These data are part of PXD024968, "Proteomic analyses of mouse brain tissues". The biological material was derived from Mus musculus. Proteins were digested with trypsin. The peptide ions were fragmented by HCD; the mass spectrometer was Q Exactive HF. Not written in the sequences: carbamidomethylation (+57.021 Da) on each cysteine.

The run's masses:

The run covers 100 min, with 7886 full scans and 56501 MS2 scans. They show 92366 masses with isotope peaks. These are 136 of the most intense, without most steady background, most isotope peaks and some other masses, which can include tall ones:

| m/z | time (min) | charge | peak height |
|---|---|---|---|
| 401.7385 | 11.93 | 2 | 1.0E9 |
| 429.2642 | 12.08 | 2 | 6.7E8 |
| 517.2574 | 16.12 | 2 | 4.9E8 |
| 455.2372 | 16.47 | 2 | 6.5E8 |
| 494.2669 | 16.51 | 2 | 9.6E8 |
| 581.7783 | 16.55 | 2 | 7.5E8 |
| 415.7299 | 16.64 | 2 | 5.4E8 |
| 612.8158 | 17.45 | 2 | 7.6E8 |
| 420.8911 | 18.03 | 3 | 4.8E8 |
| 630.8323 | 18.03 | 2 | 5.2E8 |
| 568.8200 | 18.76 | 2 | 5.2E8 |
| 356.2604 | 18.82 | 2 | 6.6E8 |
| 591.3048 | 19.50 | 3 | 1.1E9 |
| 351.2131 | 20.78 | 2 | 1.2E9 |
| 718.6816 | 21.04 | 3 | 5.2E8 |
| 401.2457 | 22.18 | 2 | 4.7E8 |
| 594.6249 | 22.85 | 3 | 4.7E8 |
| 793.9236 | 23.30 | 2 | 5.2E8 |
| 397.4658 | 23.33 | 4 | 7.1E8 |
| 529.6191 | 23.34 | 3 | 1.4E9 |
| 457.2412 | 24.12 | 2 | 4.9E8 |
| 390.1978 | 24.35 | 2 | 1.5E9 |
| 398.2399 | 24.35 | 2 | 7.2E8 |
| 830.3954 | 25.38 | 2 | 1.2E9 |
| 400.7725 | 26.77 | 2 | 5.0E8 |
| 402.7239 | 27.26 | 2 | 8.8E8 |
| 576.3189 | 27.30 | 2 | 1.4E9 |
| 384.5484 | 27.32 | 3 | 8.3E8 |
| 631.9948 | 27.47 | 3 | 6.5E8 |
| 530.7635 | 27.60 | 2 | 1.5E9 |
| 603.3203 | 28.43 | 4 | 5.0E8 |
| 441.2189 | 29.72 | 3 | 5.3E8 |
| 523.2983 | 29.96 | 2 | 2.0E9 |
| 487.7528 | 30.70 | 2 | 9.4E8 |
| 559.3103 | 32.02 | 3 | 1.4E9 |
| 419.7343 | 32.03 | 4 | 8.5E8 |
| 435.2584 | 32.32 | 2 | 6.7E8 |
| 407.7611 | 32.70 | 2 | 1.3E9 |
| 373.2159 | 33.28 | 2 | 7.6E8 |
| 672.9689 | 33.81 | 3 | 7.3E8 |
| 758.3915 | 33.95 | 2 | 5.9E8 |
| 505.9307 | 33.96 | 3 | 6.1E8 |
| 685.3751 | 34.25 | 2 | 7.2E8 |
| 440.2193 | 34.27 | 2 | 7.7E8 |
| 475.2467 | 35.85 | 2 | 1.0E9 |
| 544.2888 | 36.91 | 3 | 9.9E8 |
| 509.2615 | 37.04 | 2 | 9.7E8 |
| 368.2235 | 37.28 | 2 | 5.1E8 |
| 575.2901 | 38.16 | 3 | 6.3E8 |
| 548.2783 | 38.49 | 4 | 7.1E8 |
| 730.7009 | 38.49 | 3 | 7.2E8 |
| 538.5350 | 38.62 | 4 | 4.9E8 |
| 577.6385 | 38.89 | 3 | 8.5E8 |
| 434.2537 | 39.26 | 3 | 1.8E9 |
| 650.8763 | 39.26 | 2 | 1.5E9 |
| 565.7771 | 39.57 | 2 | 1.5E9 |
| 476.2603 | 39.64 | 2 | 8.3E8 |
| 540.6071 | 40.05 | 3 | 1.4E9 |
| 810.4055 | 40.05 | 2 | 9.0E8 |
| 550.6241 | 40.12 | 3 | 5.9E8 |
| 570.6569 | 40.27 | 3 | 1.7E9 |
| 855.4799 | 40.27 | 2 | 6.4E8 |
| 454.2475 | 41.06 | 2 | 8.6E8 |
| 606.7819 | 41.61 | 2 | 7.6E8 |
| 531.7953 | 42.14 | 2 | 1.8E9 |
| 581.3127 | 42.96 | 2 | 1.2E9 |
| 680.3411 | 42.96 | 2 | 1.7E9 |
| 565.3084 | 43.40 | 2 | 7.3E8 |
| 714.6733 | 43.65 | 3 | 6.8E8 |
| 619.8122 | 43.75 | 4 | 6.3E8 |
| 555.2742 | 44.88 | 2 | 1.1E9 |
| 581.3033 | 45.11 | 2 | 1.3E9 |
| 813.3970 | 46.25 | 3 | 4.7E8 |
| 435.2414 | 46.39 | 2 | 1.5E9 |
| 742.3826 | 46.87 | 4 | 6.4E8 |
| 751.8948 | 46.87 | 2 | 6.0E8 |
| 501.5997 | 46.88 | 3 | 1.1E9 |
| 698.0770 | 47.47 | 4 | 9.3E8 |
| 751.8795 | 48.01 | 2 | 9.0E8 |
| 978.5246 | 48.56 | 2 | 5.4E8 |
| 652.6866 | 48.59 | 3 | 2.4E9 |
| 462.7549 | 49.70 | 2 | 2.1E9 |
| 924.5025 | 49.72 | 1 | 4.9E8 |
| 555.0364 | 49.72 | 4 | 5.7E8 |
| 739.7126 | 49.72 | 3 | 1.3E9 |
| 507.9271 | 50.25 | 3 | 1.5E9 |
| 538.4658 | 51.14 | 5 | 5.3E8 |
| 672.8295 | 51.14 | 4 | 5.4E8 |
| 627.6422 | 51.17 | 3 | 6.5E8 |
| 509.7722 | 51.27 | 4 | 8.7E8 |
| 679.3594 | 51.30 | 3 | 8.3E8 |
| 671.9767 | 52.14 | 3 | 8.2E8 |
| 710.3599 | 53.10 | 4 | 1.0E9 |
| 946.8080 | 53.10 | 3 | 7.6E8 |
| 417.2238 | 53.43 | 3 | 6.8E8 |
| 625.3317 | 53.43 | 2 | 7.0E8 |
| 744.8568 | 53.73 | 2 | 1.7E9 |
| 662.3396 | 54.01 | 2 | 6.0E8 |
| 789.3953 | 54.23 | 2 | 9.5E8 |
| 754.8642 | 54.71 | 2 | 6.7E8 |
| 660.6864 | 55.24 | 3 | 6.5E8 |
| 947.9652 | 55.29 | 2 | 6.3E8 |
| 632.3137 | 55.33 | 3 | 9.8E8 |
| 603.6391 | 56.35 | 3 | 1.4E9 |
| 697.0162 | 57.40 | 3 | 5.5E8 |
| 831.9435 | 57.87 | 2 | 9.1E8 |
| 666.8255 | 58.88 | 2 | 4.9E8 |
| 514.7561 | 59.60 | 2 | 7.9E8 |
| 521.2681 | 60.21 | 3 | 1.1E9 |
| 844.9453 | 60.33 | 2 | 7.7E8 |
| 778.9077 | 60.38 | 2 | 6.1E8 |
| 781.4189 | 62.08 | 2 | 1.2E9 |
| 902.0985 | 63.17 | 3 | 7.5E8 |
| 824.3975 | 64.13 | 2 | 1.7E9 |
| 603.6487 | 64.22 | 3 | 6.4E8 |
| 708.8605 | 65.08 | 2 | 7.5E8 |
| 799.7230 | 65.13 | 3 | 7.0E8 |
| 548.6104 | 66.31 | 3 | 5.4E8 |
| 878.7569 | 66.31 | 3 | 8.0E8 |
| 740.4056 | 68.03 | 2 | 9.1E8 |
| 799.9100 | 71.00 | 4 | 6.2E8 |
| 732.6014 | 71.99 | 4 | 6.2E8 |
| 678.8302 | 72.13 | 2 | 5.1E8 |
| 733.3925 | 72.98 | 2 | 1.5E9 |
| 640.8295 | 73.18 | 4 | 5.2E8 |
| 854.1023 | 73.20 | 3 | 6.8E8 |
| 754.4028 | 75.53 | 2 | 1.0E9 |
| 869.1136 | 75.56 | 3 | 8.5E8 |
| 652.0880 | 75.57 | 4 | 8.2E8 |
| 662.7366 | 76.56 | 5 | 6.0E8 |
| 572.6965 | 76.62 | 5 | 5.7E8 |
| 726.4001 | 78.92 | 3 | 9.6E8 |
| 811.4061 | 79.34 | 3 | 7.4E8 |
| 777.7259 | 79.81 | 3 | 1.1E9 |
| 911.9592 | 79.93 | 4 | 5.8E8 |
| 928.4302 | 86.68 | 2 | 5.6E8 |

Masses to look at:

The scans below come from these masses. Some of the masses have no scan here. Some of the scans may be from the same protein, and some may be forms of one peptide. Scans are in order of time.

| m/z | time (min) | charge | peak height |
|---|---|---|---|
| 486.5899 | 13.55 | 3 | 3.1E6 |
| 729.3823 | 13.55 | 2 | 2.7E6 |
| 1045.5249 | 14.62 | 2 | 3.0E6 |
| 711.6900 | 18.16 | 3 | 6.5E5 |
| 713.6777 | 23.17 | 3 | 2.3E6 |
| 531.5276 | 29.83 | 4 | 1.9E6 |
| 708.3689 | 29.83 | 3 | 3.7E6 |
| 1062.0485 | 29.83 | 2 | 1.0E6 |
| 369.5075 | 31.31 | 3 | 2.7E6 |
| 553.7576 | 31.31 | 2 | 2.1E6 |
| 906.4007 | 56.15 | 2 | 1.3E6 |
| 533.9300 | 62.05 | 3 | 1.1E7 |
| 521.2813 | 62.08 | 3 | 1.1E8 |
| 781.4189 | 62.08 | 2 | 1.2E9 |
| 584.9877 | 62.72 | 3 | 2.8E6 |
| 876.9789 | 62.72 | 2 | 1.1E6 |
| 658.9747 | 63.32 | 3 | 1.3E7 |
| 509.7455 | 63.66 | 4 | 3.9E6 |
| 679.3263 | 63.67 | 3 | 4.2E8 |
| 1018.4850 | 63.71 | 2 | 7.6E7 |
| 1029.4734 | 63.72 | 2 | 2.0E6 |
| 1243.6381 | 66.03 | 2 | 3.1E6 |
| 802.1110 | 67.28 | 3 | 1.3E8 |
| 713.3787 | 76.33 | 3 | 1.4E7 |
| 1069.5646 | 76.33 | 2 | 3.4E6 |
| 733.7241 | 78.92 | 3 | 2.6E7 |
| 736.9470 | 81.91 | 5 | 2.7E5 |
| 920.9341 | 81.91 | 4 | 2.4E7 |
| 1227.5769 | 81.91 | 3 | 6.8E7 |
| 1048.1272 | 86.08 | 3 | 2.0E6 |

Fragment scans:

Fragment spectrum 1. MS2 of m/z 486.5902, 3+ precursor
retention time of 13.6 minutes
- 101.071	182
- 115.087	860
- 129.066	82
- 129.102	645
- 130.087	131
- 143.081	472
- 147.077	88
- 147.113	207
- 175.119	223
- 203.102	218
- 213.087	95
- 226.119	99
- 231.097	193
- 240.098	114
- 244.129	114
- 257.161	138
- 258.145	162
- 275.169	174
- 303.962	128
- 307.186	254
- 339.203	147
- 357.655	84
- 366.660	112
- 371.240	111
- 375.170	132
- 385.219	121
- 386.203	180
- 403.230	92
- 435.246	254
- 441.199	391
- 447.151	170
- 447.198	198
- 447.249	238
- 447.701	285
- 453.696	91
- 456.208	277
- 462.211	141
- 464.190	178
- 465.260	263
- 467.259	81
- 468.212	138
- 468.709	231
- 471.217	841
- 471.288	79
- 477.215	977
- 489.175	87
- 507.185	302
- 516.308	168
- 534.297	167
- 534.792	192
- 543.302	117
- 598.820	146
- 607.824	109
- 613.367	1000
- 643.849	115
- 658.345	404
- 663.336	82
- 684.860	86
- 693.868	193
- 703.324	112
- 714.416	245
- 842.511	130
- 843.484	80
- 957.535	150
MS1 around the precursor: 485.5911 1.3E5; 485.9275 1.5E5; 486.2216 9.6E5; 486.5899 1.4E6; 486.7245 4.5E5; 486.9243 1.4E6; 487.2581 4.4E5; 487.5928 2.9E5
Rank 1: AATEQDKTPLQQK 99%
Protein: Sarcoplasmic/endoplasmic reticulum calcium ATPase 1 (Atp2a1, Q8R429)
Explained peaks: 613.367 = y5, 115.087 = a2, 129.102 = y1-H2O, 143.081 = b2, 658.345 = y11 2+, 307.186 = y5 2+, 714.416 = y6, 203.102 = TE-CO internal, 147.113 = y1, 693.868 = y12 2+, 231.097 = TE internal, 534.792 = y9-NH3 2+, 101.071 = immonium Q, 386.203 = y3-NH3, 275.169 = y2, 534.297 = y9-H2O 2+, 258.145 = y2-NH3, 957.535 = y8, 339.203 = PLQ internal, 598.820 = y10-H2O 2+, 257.161 = y2-H2O, 130.087 = y1-NH3, 842.511 = y7, 385.219 = y3-H2O, 543.302 = y9 2+, 244.129 = b3, 607.824 = y10 2+, 226.119 = b3-H2O, 213.087 = TE-H2O internal, 403.230 = y3, 684.860 = y12-H2O 2+, 467.259 = PLQQ internal

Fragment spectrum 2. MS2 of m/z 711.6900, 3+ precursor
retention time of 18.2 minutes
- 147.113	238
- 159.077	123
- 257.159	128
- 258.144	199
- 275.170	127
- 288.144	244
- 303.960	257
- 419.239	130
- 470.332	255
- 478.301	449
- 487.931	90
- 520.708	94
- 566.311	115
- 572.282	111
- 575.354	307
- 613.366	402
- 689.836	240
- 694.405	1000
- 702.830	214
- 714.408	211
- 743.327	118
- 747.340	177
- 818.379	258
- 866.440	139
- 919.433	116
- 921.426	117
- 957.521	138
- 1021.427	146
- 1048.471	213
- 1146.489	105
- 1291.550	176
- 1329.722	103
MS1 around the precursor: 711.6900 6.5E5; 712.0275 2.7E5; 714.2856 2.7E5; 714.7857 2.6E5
Compared with scan 1, this peptide measures about 675.30 Da heavier. The peaks in common include scan 1's y1, y2, y5, y6 and y8. Shifted by that mass: that scan's b2 to 818.379 (b7 here), b3 to 919.433 (b8 here).
Rank 1: IRDQM[+31.9898]AATEQDKTPLQQK 80%
Protein: Sarcoplasmic/endoplasmic reticulum calcium ATPase 1 (Atp2a1, Q8R429), if the peptide is right
Explained peaks: 613.366 = y5, 818.379 = b7, 147.113 = y1, 1048.471 = b9, 714.408 = y6, 258.144 = y2-NH3, 747.340 = b6, 1291.550 = b11, 957.521 = y8, 257.159 = y2-H2O, 275.170 = y2, 921.426 = b16-NH3 2+, 919.433 = b8

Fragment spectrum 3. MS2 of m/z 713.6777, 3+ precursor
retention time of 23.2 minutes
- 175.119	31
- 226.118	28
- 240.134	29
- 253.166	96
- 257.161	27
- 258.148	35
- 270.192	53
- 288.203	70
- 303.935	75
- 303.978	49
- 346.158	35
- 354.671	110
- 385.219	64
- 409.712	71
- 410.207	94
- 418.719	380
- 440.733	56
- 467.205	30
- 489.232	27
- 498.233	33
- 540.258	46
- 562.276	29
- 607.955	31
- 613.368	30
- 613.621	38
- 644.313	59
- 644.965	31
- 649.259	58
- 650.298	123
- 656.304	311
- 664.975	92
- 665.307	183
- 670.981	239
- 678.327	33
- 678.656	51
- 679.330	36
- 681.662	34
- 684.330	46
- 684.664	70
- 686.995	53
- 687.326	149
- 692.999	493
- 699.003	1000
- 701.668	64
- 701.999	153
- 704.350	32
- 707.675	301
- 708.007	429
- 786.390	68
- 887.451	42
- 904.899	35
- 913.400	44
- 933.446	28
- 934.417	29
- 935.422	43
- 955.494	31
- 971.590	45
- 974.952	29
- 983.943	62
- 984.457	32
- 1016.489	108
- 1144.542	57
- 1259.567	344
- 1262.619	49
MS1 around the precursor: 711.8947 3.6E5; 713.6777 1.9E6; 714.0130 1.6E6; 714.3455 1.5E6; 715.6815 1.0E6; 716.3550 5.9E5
Rank 1: IRDQMAATEQDKTPLQQK, carrying a calcium ion in place of two protons (+37.947 Da) at an undetermined site 75%
Protein: Sarcoplasmic/endoplasmic reticulum calcium ATPase 1 (Atp2a1, Q8R429), if the peptide is right
Explained peaks: 708.007 = precursor-NH3 3+, 707.675 = precursor-H2O 3+, 1016.489 = b9, 253.166 = b2-NH3, 786.390 = b7, 385.219 = b3, 644.313 = b5, 649.259 = b11 2+, 1144.542 = b10, 270.192 = b2, 935.422 = y16 2+, 887.451 = b8, 258.148 = y2-NH3, 613.368 = y5, 562.276 = y9 2+, 257.161 = y2-H2O, 489.232 = y8-H2O 2+

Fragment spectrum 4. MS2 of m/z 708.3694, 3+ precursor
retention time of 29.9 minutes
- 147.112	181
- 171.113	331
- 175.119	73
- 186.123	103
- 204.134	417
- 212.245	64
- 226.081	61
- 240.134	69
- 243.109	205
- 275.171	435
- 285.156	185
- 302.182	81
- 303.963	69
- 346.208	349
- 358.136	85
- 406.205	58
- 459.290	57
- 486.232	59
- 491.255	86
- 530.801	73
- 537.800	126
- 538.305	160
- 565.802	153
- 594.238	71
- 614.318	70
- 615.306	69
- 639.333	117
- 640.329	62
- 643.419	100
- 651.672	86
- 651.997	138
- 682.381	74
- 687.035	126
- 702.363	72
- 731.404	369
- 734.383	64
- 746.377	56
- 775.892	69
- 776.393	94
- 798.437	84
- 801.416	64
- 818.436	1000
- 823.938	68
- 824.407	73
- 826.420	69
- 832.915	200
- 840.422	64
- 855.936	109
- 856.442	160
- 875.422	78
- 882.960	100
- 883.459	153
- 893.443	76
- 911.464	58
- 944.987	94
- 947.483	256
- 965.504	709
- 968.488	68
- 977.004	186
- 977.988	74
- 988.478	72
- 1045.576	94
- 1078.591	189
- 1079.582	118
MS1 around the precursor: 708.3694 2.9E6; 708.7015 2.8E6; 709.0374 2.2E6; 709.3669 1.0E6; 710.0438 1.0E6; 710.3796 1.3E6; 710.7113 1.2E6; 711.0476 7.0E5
Rank 1: AVNQDKKNM[+15.9949]LFSGTNIAAGK 99%
Protein: Sarcoplasmic/endoplasmic reticulum calcium ATPase 1 (Atp2a1, Q8R429) (or a close relative)
Explained peaks: 818.436 = y9, 965.504 = y10, 275.171 = y3, 204.134 = y2, 731.404 = y8, 346.208 = y4, 171.113 = b2, 243.109 = NQ internal, 1078.591 = y11, 977.004 = y18 2+, 285.156 = b3, 147.112 = y1, 856.442 = y16 2+ isotope, 687.035 = precursor-CH4SO 3+, 855.936 = y16 2+, 186.123 = y2-H2O, 776.393 = b14 2+ isotope, 358.136 = NQD internal, 798.437 = y15 2+, 702.363 = precursor-H2O 3+, 775.892 = b14 2+, 968.488 = y18-NH3 2+, 734.383 = y14 2+, 801.416 = y9-NH3, 486.232 = NQDK internal, 911.464 = y17-NH3 2+, 459.290 = y5

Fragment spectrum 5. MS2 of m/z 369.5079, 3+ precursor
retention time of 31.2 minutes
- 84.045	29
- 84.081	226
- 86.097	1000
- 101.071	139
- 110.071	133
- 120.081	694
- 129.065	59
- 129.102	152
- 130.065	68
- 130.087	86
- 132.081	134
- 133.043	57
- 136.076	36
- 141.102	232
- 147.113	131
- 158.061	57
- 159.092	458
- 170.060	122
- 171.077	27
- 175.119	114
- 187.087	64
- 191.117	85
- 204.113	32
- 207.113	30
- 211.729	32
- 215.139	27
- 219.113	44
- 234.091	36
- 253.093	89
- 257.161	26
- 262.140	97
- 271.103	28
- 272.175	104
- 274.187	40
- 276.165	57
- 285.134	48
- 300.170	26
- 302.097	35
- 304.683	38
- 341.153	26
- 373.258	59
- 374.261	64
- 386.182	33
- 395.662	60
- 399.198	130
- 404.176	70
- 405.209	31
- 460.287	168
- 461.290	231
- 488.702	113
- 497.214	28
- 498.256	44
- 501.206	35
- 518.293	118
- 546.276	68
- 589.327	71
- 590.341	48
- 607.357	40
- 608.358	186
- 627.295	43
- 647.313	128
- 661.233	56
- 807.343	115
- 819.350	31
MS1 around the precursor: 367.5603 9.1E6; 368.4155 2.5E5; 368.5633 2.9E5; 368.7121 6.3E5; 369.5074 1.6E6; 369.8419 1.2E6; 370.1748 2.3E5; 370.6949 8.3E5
Rank 1: LWCTFHDK 99%
Protein: Aldo-keto reductase family 1 member B1 (Akr1b1, P45376)
Explained peaks: 86.097 = immonium L/I, 120.081 = immonium F, 159.092 = immonium W, 84.081 = immonium K-NH3, 129.102 = y1-H2O, 110.071 = immonium H, 147.113 = y1, 399.198 = y3, 647.313 = y5, 807.343 = y6, 488.702 = y7-NH3 2+, 272.175 = a2, 262.140 = y2, 253.093 = HD internal, 130.087 = y1-NH3, 404.176 = y6 2+, 395.662 = y6-NH3 2+, 133.043 = immonium C(cam), 285.134 = FH internal, 501.206 = TFHD internal, 386.182 = TFH internal, 497.214 = y7 2+, 300.170 = b2

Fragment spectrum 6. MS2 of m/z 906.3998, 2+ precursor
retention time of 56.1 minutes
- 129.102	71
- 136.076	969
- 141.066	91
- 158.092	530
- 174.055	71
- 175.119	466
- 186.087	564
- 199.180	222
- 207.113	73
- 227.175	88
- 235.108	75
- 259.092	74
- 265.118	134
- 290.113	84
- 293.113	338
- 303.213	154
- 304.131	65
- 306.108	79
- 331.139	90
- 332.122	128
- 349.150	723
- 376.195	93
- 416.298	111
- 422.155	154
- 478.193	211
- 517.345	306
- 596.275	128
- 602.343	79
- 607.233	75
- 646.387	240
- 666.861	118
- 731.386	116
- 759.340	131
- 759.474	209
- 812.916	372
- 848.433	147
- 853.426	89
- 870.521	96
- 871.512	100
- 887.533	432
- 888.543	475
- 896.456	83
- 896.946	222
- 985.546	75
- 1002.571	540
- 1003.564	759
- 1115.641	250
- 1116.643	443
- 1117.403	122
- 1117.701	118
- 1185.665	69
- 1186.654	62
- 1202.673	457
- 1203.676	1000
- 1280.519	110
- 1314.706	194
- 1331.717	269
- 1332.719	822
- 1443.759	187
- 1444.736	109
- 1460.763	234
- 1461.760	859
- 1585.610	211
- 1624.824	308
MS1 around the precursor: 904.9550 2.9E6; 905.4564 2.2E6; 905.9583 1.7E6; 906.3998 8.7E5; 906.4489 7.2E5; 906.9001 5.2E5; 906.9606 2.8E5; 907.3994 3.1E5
Rank 1: not identified
Seems to contain ions of: NAYEESLDQLETLKR [z=2] - 175.119 = y1, 186.087 = b2, 303.213 = y2, 349.150 = b3, 416.298 = y3, 478.193 = b4, 517.345 = y4, 607.233 = b5, 646.387 = y5, 759.474 = y6, 887.533 = y7, 1115.641 = y9, 1202.673 = y10, 1331.717 = y11, 1460.763 = y12

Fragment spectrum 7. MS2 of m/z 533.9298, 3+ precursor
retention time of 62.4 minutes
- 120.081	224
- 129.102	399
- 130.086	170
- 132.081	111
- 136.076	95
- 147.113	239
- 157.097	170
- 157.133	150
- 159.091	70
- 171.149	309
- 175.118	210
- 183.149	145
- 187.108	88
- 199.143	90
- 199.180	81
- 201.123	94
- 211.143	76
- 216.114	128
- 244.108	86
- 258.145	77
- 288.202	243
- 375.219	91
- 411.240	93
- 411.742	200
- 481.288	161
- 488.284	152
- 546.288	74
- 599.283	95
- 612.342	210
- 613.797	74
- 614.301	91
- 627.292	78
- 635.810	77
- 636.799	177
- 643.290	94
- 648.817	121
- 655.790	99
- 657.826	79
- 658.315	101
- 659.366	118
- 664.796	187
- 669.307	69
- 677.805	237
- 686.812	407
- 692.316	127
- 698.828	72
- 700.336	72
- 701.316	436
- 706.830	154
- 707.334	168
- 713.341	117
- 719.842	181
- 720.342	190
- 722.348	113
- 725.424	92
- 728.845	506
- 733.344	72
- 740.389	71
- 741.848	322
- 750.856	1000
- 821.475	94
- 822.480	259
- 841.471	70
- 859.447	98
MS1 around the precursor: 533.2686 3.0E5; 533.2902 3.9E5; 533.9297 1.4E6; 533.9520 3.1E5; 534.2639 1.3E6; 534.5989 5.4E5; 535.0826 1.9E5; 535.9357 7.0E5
Rank 1: VGEATETALTTLVEK plus a calcium ion in place of two protons (+37.947 Da), site not determined 40%
Protein: Sarcoplasmic/endoplasmic reticulum calcium ATPase 1 (Atp2a1, Q8R429), if the peptide is right
Explained peaks: 750.856 = y14 2+, 129.102 = a2, 741.848 = y14-H2O 2+, 147.113 = y1, 157.097 = b2, 130.086 = y1-NH3, 488.284 = y9 2+, 648.817 = y12-H2O 2+, 713.341 = y13-H2O 2+, 722.348 = y13 2+, 614.301 = y11-NH3 2+ isotope, 375.219 = y3, 657.826 = y12 2+, 258.145 = a3, 613.797 = y11-NH3 2+

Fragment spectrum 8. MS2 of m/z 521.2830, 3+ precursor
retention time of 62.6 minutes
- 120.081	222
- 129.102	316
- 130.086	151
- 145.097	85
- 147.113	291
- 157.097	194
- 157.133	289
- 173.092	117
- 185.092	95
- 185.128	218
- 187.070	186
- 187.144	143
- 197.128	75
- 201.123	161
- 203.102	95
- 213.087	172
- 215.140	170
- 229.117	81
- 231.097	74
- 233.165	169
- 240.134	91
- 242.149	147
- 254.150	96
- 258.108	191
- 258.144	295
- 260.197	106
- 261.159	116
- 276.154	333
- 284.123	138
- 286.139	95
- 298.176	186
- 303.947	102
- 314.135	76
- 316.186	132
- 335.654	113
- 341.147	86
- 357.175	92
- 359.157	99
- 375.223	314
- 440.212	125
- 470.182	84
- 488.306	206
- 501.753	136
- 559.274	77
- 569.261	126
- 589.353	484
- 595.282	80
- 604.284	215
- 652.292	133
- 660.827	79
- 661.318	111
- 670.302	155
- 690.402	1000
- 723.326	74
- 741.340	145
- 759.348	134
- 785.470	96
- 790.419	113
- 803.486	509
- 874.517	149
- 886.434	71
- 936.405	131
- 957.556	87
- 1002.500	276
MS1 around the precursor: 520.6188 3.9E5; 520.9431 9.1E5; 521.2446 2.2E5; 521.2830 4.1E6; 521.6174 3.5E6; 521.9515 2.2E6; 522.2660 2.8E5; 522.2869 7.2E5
Rank 1: VGEATETALTTLVEK 99%
Protein: Sarcoplasmic/endoplasmic reticulum calcium ATPase 1 (Atp2a1, Q8R429)
Explained peaks: 690.402 = y6, 803.486 = y7, 589.353 = y5, 276.154 = y2, 129.102 = a2, 375.223 = y3, 258.144 = a3, 147.113 = y1, 157.133 = AL-CO internal, 185.128 = AL internal, 488.306 = y4, 157.097 = b2, 258.108 = GEA internal, 187.070 = GE internal, 298.176 = LTT-H2O internal, 213.087 = TE-H2O internal, 215.140 = LT internal, 201.123 = VE-CO internal, 670.302 = b7-H2O, 130.086 = y1-NH3, 874.517 = y8, 741.340 = b8-H2O, 187.144 = LT-CO internal, 759.348 = b8, 316.186 = LTT internal, 569.261 = b6-H2O, 440.212 = b5-H2O, 173.092 = AT internal, 359.157 = GEAT internal, 785.470 = y7-H2O, 185.092 = TT-H2O internal, 203.102 = TT internal, 286.139 = b3, 357.175 = b4, 957.556 = y9-H2O, 145.097 = AT-CO internal, 229.117 = VE internal, 197.128 = LT-H2O internal, 231.097 = TE internal

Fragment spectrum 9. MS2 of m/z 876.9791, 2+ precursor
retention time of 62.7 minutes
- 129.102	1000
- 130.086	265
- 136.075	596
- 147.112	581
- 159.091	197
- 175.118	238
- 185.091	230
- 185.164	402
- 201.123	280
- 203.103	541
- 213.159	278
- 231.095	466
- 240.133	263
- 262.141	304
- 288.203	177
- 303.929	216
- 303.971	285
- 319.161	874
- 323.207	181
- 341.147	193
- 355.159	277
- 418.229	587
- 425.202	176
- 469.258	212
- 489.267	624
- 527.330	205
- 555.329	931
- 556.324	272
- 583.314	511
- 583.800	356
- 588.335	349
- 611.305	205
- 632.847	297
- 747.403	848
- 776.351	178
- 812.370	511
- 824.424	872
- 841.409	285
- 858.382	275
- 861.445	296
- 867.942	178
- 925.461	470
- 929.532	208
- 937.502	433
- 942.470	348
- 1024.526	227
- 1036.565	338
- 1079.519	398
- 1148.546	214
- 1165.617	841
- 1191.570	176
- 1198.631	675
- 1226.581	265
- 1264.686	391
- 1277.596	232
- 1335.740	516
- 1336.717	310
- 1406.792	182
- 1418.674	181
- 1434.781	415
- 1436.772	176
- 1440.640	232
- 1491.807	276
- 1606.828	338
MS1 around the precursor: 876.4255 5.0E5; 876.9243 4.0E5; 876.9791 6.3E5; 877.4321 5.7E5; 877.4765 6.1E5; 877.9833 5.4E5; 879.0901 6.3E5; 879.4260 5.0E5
Rank 1: ARDIVPGDIVEVAVGDK 99%
Protein: Sarcoplasmic/endoplasmic reticulum calcium ATPase 1 (Atp2a1, Q8R429) (or a close relative)
Explained peaks: 129.102 = y1-H2O, 555.329 = b5, 319.161 = y3, 824.424 = b8, 1165.617 = b11, 1198.631 = y12, 489.267 = y5, 418.229 = y4, 147.112 = y1, 1335.740 = b13, 583.314 = b11 2+, 937.502 = b9, 1434.781 = b14, 185.164 = IV-CO internal, 1264.686 = b12, 588.335 = y6, 1606.828 = b16, 1036.565 = b10, 262.141 = y2, 632.847 = b12 2+, 213.159 = IV internal, 1491.807 = b15, 130.086 = y1-NH3, 469.258 = b9 2+, 929.532 = y9, 527.330 = a5, 611.305 = PGDIVE internal, 1406.792 = a14

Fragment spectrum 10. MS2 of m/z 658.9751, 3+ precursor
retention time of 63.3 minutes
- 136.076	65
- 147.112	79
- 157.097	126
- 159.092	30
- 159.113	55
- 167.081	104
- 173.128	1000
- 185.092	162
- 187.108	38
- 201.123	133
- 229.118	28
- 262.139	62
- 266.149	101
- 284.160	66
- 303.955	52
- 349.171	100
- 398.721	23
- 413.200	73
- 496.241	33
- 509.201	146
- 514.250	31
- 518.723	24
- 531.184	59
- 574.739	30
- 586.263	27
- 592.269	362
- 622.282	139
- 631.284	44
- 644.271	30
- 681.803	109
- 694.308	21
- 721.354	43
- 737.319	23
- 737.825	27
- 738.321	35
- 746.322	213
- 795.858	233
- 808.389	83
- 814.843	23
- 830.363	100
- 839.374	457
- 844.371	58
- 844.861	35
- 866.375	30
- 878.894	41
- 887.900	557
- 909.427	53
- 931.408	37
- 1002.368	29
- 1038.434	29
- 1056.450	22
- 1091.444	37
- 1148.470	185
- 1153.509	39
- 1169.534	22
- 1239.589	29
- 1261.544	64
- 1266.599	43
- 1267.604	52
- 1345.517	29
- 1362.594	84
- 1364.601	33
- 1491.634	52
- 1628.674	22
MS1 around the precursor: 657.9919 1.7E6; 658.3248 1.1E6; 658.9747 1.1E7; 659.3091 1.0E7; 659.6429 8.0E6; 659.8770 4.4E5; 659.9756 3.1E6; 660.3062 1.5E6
Rank 1: unassigned

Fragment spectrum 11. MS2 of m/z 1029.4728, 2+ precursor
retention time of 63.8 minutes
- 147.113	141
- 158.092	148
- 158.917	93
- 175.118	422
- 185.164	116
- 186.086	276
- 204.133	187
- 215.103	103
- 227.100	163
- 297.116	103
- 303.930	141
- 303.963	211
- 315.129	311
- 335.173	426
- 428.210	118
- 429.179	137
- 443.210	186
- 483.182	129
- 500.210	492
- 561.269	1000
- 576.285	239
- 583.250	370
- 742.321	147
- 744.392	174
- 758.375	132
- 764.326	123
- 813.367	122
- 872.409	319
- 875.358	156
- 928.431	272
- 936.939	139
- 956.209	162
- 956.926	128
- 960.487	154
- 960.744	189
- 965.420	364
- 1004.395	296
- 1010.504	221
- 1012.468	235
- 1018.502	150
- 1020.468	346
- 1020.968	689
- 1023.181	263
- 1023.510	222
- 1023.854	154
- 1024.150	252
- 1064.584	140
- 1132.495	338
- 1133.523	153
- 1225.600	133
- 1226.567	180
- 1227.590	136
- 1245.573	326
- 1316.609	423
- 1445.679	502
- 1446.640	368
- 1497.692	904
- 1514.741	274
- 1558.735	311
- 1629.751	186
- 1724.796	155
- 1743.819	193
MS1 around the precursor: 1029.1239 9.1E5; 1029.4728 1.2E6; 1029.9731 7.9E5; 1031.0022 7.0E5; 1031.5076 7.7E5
Rank 1: NAENAIEALKEYEPEMGK with a sodium ion in place of a proton (+21.982 Da); the site is not settled 90%
Protein: Sarcoplasmic/endoplasmic reticulum calcium ATPase 1 (Atp2a1, Q8R429) (or a close relative)
Explained peaks: 561.269 = y5, 1497.692 = b13, 1020.968 = precursor-NH3 2+, 500.210 = b5, 335.173 = y3, 1316.609 = y11, 1020.468 = precursor-H2O 2+, 1132.495 = y9, 1245.573 = y10, 872.409 = y15 2+, 1558.735 = y13, 315.129 = b3, 1004.395 = y8, 186.086 = b2, 928.431 = y16-NH3 2+, 1743.819 = y15, 204.133 = y2, 1629.751 = y14, 227.100 = PE internal, 875.358 = y7, 158.092 = a2, 147.113 = y1, 936.939 = y16 2+, 429.179 = b4, 483.182 = b5-NH3, 813.367 = b8, 428.210 = ENAI internal, 297.116 = b3-H2O

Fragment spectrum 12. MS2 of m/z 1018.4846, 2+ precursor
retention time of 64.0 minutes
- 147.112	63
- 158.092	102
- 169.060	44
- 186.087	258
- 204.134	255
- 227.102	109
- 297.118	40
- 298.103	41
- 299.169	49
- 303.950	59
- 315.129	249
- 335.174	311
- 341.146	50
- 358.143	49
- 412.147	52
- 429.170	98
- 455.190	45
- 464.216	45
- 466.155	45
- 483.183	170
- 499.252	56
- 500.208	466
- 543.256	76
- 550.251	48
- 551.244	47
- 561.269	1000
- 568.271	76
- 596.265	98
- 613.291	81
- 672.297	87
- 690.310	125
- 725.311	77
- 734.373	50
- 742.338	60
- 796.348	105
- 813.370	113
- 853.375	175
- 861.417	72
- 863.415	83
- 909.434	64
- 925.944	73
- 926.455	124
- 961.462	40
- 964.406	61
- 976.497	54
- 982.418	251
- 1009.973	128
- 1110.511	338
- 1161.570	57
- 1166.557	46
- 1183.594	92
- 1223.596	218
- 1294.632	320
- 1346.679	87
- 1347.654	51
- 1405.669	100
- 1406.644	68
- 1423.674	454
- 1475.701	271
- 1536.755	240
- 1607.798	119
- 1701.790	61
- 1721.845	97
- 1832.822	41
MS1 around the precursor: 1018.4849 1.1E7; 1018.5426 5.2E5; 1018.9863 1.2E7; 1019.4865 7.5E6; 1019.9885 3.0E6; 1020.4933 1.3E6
Against scan 11, the neutral mass is about 21.98 Da lighter. Recurring here: that scan's b3, b4, b5, b8, y1, y2, y3 and y5. Shifted by that mass: scan 11's b13 to 1475.701, y7 to 853.375, y8 to 982.418, y9 to 1110.511, y10 to 1223.596.
Rank 1: NAENAIEALKEYEPEMGK 99%
Protein: Sarcoplasmic/endoplasmic reticulum calcium ATPase 1 (Atp2a1, Q8R429) (or a close relative)
Explained peaks: 561.269 = y5, 500.208 = b5, 1423.674 = y12, 1110.511 = y9, 1294.632 = y11, 335.174 = y3, 1475.701 = b13, 186.087 = b2, 204.134 = y2, 982.418 = y8, 315.129 = b3, 1536.755 = y13, 1223.596 = y10, 853.375 = y7, 483.183 = b5-NH3, 1009.973 = precursor-NH3 2+, 690.310 = y6, 926.455 = b9, 1607.798 = y14, 813.370 = b8, 227.102 = EP internal, 796.348 = b8-NH3, 158.092 = a2, 1405.669 = y12-H2O, 429.170 = b4, 596.265 = b6-NH3, 1721.845 = y15, 1183.594 = b11, 672.297 = y6-H2O, 613.291 = b6, 725.311 = b7-NH3, 543.256 = y5-H2O, 925.944 = y16 2+, 861.417 = y15 2+, 1406.644 = y12-NH3, 909.434 = b9-NH3, 147.112 = y1, 964.406 = y8-H2O, 1701.790 = b15, 742.338 = b7, 412.147 = b4-NH3, 299.169 = NAI internal, 358.143 = PEM internal, 550.251 = KEYE internal, 1166.557 = b11-NH3, 464.216 = y4, 169.060 = b2-NH3, 298.103 = b3-NH3, 1832.822 = b16, 961.462 = y17 2+, 297.118 = b3-H2O

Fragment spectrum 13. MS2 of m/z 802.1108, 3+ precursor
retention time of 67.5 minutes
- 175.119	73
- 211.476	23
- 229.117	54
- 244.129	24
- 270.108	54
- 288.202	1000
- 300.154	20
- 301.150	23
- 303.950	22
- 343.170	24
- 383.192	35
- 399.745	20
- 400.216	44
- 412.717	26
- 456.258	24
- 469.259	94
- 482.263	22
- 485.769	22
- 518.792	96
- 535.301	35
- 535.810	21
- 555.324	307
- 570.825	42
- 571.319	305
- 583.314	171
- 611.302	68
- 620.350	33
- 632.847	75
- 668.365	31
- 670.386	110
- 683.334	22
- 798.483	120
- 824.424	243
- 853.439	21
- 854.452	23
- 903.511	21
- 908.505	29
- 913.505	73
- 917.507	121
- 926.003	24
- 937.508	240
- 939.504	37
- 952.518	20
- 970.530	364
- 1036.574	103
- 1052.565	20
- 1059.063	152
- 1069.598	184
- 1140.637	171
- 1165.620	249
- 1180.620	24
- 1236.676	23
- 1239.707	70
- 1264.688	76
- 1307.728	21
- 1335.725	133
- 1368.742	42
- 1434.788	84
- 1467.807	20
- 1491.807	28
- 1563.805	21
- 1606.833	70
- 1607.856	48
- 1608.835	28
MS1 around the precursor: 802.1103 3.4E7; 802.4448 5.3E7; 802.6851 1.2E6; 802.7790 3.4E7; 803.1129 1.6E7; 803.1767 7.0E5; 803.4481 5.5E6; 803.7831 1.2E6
Rank 1: ARDIVPGDIVEVAVGDKVPADIR 50% / ARDIVPGDIVEVAVGDKVPADLR 50%
Leucine and isoleucine cannot be told apart here.
Protein: Sarcoplasmic/endoplasmic reticulum calcium ATPase 1 (Atp2a1, Q8R429) (or a close relative)
Explained peaks for the first candidate: 288.202 = y2, 970.530 = y9, 555.324 = b5, 571.319 = y5, 1165.620 = b11, 824.424 = b8, 937.508 = b9, 1069.598 = y10, 583.314 = b11 2+, 1140.637 = y11, 1059.063 = b21 2+, 1335.725 = b13, 917.507 = b18 2+, 798.483 = y7, 670.386 = y6, 1036.574 = b10, 518.792 = b10 2+, 469.259 = b9 2+, 1434.788 = b14, 1264.688 = b12, 632.847 = b12 2+, 913.505 = y8, 175.119 = y1, 1606.833 = b16, 1239.707 = y12, 611.302 = PGDIVE internal, 270.108 = PGD internal, 229.117 = DI internal, 400.216 = VGDK internal, 570.825 = y11 2+, 1368.742 = y13, 383.192 = PGDI internal, 535.301 = y10 2+, 620.350 = y12 2+, 668.365 = b13 2+, 908.505 = b18-H2O 2+, 1491.807 = b15, 412.717 = b8 2+, 456.258 = b4, 343.170 = b3, 244.129 = DK internal, 301.150 = GDK internal, 485.769 = y9 2+, 482.263 = PGDIV internal, 1307.728 = a13, 1467.807 = y14, 952.518 = y9-H2O, 1052.565 = y10-NH3, 399.745 = y7 2+, 300.154 = EVA internal

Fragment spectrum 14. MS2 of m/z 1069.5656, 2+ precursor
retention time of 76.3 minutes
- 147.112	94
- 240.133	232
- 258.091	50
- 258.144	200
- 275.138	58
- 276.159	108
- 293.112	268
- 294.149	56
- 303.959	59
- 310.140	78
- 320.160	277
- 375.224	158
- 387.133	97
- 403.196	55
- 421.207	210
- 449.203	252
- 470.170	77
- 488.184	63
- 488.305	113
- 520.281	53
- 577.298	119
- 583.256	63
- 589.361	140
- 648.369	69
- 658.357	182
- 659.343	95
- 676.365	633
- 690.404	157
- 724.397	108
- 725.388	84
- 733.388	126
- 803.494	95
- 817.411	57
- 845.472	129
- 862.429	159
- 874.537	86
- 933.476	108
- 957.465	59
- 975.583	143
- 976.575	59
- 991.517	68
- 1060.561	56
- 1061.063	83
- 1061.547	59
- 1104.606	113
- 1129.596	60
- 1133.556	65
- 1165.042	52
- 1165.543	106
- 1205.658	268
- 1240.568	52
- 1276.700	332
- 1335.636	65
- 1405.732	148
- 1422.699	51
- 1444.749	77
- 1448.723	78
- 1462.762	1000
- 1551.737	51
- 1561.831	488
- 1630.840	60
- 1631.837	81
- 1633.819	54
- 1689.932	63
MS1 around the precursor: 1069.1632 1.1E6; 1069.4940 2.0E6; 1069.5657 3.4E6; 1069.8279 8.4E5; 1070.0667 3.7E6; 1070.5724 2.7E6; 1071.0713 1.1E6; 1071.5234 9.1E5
Compared with scan 8, this peptide measures about 576.29 Da heavier. Shared peaks include scan 8's y1, y2, y3, y4, y5, y6, y7 and y8. Shifted by that mass: scan 8's b2 to 733.388 (b7 here), b3 to 862.429 (b8 here), b4 to 933.476 (b9 here), b8 to 1335.636 (b13 here).
Rank 1: GVYEKVGEATETALTTLVEK 99%
Protein: Sarcoplasmic/endoplasmic reticulum calcium ATPase 1 (Atp2a1, Q8R429)
Explained peaks: 1462.762 = y14, 676.365 = b6, 1561.831 = y15, 1276.700 = y12, 320.160 = b3, 1205.658 = y11, 293.112 = YE internal, 449.203 = b4, 421.207 = a4, 258.144 = y2-H2O, 658.357 = b6-H2O, 862.429 = b8, 375.224 = y3, 690.404 = y6, 1405.732 = y13, 975.583 = y9, 589.361 = y5, 845.472 = y16 2+, 733.388 = b7, 577.298 = b5, 1104.606 = y10, 488.305 = y4, 276.159 = y2, 933.476 = b9, 659.343 = b6-NH3, 803.494 = y7, 147.112 = y1, 874.537 = y8, 1061.063 = precursor-NH3 2+, 1448.723 = b14, 1444.749 = y14-H2O, 648.369 = a6, 991.517 = y18 2+, 1335.636 = b13, 1689.932 = y16, 817.411 = b16-NH3 2+, 1060.561 = precursor-H2O 2+, 1633.819 = b16-NH3

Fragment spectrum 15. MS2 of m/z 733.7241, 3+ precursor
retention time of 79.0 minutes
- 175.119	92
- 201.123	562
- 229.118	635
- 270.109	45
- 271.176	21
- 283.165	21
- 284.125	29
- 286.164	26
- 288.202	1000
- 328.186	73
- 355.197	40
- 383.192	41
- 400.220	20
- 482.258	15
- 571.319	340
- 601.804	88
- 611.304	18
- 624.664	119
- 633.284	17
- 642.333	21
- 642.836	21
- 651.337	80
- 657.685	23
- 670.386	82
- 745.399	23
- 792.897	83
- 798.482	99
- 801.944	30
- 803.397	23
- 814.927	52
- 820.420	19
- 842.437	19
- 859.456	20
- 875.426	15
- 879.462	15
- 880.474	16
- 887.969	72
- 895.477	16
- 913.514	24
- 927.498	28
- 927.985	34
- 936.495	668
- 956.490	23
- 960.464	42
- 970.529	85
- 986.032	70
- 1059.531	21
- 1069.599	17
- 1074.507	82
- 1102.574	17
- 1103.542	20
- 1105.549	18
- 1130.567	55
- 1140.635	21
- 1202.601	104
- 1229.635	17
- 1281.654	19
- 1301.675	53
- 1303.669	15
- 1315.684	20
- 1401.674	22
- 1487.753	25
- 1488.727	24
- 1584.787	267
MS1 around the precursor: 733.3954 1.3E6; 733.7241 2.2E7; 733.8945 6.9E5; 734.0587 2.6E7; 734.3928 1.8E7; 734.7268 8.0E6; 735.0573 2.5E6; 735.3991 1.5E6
Rank 1: DIVPGDIVEVAVGDKVPADIR and a sodium ion in place of a proton (+21.982 Da), position not fixed by the fragments 70% / DIVPGDIVEVAVGDKVPADLR plus a sodium ion in place of a proton (+21.982 Da), site not determined 20%
Leucine and isoleucine cannot be told apart here.
Protein: Sarcoplasmic/endoplasmic reticulum calcium ATPase 1 (Atp2a1, Q8R429) (or a close relative)
Explained peaks for the first candidate: 288.202 = y2, 936.495 = y18 2+, 229.118 = b2, 201.123 = a2, 571.319 = y5, 624.664 = y18 3+, 798.482 = y7, 175.119 = y1, 970.529 = y9, 670.386 = y6, 328.186 = b3, 887.969 = y17 2+, 986.032 = y19 2+, 1130.567 = b11, 814.927 = b16 2+, 270.109 = PGD internal, 960.464 = b9, 383.192 = PGDI internal, 927.985 = y18-NH3 2+, 801.944 = y15 2+, 284.125 = PAD internal, 286.164 = y5 2+, 913.514 = y8, 657.685 = y19 3+, 956.490 = b19 2+, 745.399 = y14 2+, 1401.674 = b14, 1059.531 = b10, 1140.635 = y11, 271.176 = y2-NH3, 400.220 = VGDK internal, 859.456 = y16 2+, 1102.574 = a11, 1069.599 = y10, 633.284 = PGDIVE[+21.9819] internal, 1229.635 = b12, 879.462 = y17-NH3 2+, 482.258 = b5

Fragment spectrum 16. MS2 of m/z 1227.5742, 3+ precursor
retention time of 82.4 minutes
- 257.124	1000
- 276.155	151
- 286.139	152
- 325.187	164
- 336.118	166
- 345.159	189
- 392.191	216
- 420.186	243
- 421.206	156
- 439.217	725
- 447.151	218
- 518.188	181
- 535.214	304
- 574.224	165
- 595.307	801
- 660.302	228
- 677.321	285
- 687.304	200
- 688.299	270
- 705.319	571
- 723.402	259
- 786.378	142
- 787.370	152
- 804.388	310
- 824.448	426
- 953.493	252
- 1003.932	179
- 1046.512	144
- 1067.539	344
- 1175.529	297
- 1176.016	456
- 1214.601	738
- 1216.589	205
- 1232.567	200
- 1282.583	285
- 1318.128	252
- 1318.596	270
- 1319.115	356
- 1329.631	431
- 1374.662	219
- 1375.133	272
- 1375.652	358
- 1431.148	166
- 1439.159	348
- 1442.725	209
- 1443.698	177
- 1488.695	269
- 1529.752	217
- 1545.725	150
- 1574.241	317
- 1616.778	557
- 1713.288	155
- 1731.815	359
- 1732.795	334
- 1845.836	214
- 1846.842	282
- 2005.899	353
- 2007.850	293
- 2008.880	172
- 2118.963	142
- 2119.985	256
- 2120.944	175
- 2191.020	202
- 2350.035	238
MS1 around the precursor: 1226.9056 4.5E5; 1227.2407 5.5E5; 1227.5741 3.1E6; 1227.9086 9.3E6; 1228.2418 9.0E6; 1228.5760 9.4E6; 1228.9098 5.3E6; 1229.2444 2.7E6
Rank 1: AGQYDGLVELATICALCNDSSLDFNETKGVYEK 99%
Protein: Sarcoplasmic/endoplasmic reticulum calcium ATPase 1 (Atp2a1, Q8R429)
Explained peaks: 257.124 = b3, 595.307 = y5, 1214.601 = y10, 439.217 = y3, 705.319 = b7, 1616.778 = y14, 1329.631 = y11, 824.448 = y7, 1731.815 = y15, 2005.899 = y17, 1439.159 = y25 2+, 1067.539 = y9, 804.388 = b8, 535.214 = b5, 1175.529 = y20 2+, 677.321 = a7, 1282.583 = y22 2+, 1846.842 = y16 isotope, 688.299 = b7-NH3, 1488.695 = y26 2+, 723.402 = y6, 953.493 = y8, 420.186 = b4, 2350.035 = y20, 1374.662 = y24 2+, 1529.752 = y13, 392.191 = a4, 1845.836 = y16, 1442.725 = y12, 687.304 = b7-H2O, 345.159 = ICA internal, 518.188 = b5-NH3, 336.118 = YDG internal, 574.224 = b6-H2O, 421.206 = y3-H2O, 286.139 = DGL internal, 787.370 = b8-NH3, 276.155 = y2, 1545.725 = b15-NH3, 1046.512 = b10, 2118.963 = y18, 786.378 = b8-H2O

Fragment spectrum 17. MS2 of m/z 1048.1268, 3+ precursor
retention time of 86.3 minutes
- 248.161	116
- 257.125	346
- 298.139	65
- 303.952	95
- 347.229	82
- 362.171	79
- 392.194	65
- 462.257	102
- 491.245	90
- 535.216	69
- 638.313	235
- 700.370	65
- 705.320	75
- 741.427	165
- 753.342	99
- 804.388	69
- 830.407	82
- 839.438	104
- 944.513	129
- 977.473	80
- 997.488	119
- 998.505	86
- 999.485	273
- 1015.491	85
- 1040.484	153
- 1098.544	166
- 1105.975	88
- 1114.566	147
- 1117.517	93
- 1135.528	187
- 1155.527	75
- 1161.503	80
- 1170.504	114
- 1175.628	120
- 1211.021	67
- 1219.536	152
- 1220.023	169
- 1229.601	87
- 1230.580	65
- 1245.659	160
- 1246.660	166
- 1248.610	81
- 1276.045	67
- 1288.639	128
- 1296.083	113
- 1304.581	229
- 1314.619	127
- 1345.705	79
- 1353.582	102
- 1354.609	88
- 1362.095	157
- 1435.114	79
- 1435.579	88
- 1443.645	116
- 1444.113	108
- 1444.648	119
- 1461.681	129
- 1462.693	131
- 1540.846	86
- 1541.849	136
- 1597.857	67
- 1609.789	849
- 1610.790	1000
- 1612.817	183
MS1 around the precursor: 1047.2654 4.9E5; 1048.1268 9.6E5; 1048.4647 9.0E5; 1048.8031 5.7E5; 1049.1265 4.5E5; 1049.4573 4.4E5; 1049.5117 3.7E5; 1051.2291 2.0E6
Rank 1: AGQYDGLVELATICALCNDSSLDFNETK plus a calcium ion in place of two protons (+37.947 Da), site not determined 40%
Protein: Sarcoplasmic/endoplasmic reticulum calcium ATPase 1 (Atp2a1, Q8R429), if the peptide is right
Explained peaks: 257.125 = b3, 638.313 = y5, 1304.581 = y23 2+, 1362.095 = y24 2+, 1040.484 = y9, 1219.536 = y21 2+, 248.161 = y2, 1443.645 = y25 2+, 1296.083 = y23-NH3 2+, 1353.582 = y24-NH3 2+, 753.342 = y6, 491.245 = y4, 1435.114 = y25-NH3 2+, 1155.527 = y10, 705.320 = b7, 804.388 = b8, 535.216 = b5, 1211.021 = y21-NH3 2+

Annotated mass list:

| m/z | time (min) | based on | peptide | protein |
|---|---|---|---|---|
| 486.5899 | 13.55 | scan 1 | AATEQDKTPLQQK | Atp2a1 |
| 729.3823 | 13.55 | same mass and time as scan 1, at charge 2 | AATEQDKTPLQQK | Atp2a1 |
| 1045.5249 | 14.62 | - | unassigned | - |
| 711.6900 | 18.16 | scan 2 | IRDQM[+31.9898]AATEQDKTPLQQK (uncertain) | Atp2a1, if the peptide is right |
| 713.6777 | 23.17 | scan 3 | IRDQMAATEQDKTPLQQK with a calcium ion in place of two protons (+37.947 Da); the site is not settled (uncertain) | Atp2a1, if the peptide is right |
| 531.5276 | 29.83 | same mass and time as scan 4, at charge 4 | AVNQDKKNM[+15.9949]LFSGTNIAAGK | Atp2a1 (or a close relative) |
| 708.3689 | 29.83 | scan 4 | AVNQDKKNM[+15.9949]LFSGTNIAAGK | Atp2a1 (or a close relative) |
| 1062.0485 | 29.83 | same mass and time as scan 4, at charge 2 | AVNQDKKNM[+15.9949]LFSGTNIAAGK | Atp2a1 (or a close relative) |
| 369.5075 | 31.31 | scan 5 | LWCTFHDK | Akr1b1 |
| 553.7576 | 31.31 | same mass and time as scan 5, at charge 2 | LWCTFHDK | Akr1b1 |
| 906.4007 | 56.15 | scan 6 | unassigned | - |
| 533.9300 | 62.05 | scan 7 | VGEATETALTTLVEK + a calcium ion in place of two protons (+37.947 Da) (site open) (only a guess) | Atp2a1, if the peptide is right |
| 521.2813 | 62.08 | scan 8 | VGEATETALTTLVEK | Atp2a1 |
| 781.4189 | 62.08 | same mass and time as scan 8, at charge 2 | VGEATETALTTLVEK | Atp2a1 |
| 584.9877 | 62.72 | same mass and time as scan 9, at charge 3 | ARDIVPGDIVEVAVGDK | Atp2a1 (or a close relative) |
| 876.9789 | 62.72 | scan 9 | ARDIVPGDIVEVAVGDK | Atp2a1 (or a close relative) |
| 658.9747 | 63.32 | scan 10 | unassigned | - |
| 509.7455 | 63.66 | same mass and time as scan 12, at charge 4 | NAENAIEALKEYEPEMGK | Atp2a1 (or a close relative) |
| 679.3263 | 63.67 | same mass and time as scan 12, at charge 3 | NAENAIEALKEYEPEMGK | Atp2a1 (or a close relative) |
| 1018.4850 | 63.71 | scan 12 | NAENAIEALKEYEPEMGK | Atp2a1 (or a close relative) |
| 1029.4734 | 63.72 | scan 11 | NAENAIEALKEYEPEMGK plus a sodium ion in place of a proton (+21.982 Da), site not determined | Atp2a1 (or a close relative) |
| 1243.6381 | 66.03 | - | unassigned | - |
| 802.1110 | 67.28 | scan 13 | ARDIVPGDIVEVAVGDKVPADIR (I or L uncertain) | Atp2a1 (or a close relative) |
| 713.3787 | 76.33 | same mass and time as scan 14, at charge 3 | GVYEKVGEATETALTTLVEK | Atp2a1 |
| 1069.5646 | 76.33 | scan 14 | GVYEKVGEATETALTTLVEK | Atp2a1 |
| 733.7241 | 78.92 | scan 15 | DIVPGDIVEVAVGDKVPADIR, carrying a sodium ion in place of a proton (+21.982 Da) at an undetermined site (I or L uncertain) | Atp2a1 (or a close relative) |
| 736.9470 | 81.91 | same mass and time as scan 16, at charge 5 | AGQYDGLVELATICALCNDSSLDFNETKGVYEK | Atp2a1 |
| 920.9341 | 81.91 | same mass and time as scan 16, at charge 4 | AGQYDGLVELATICALCNDSSLDFNETKGVYEK | Atp2a1 |
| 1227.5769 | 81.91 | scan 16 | AGQYDGLVELATICALCNDSSLDFNETKGVYEK | Atp2a1 |
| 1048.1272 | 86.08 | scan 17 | AGQYDGLVELATICALCNDSSLDFNETK, carrying a calcium ion in place of two protons (+37.947 Da) at an undetermined site (only a guess) | Atp2a1, if the peptide is right |

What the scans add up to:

- Scans 1, 4, 8, 9, 11, 12, 13, 14, 15 and 16: 9 peptides of Sarcoplasmic/endoplasmic reticulum calcium ATPase 1 (Atp2a1, Q8R429). These scans cover residues 111-128, 142-164, 199-218, 240-252 and 404-451 of its 994 residues. 5 of the peptides could also come from a close relative. Scans 2, 3, 7 and 17 may belong here too.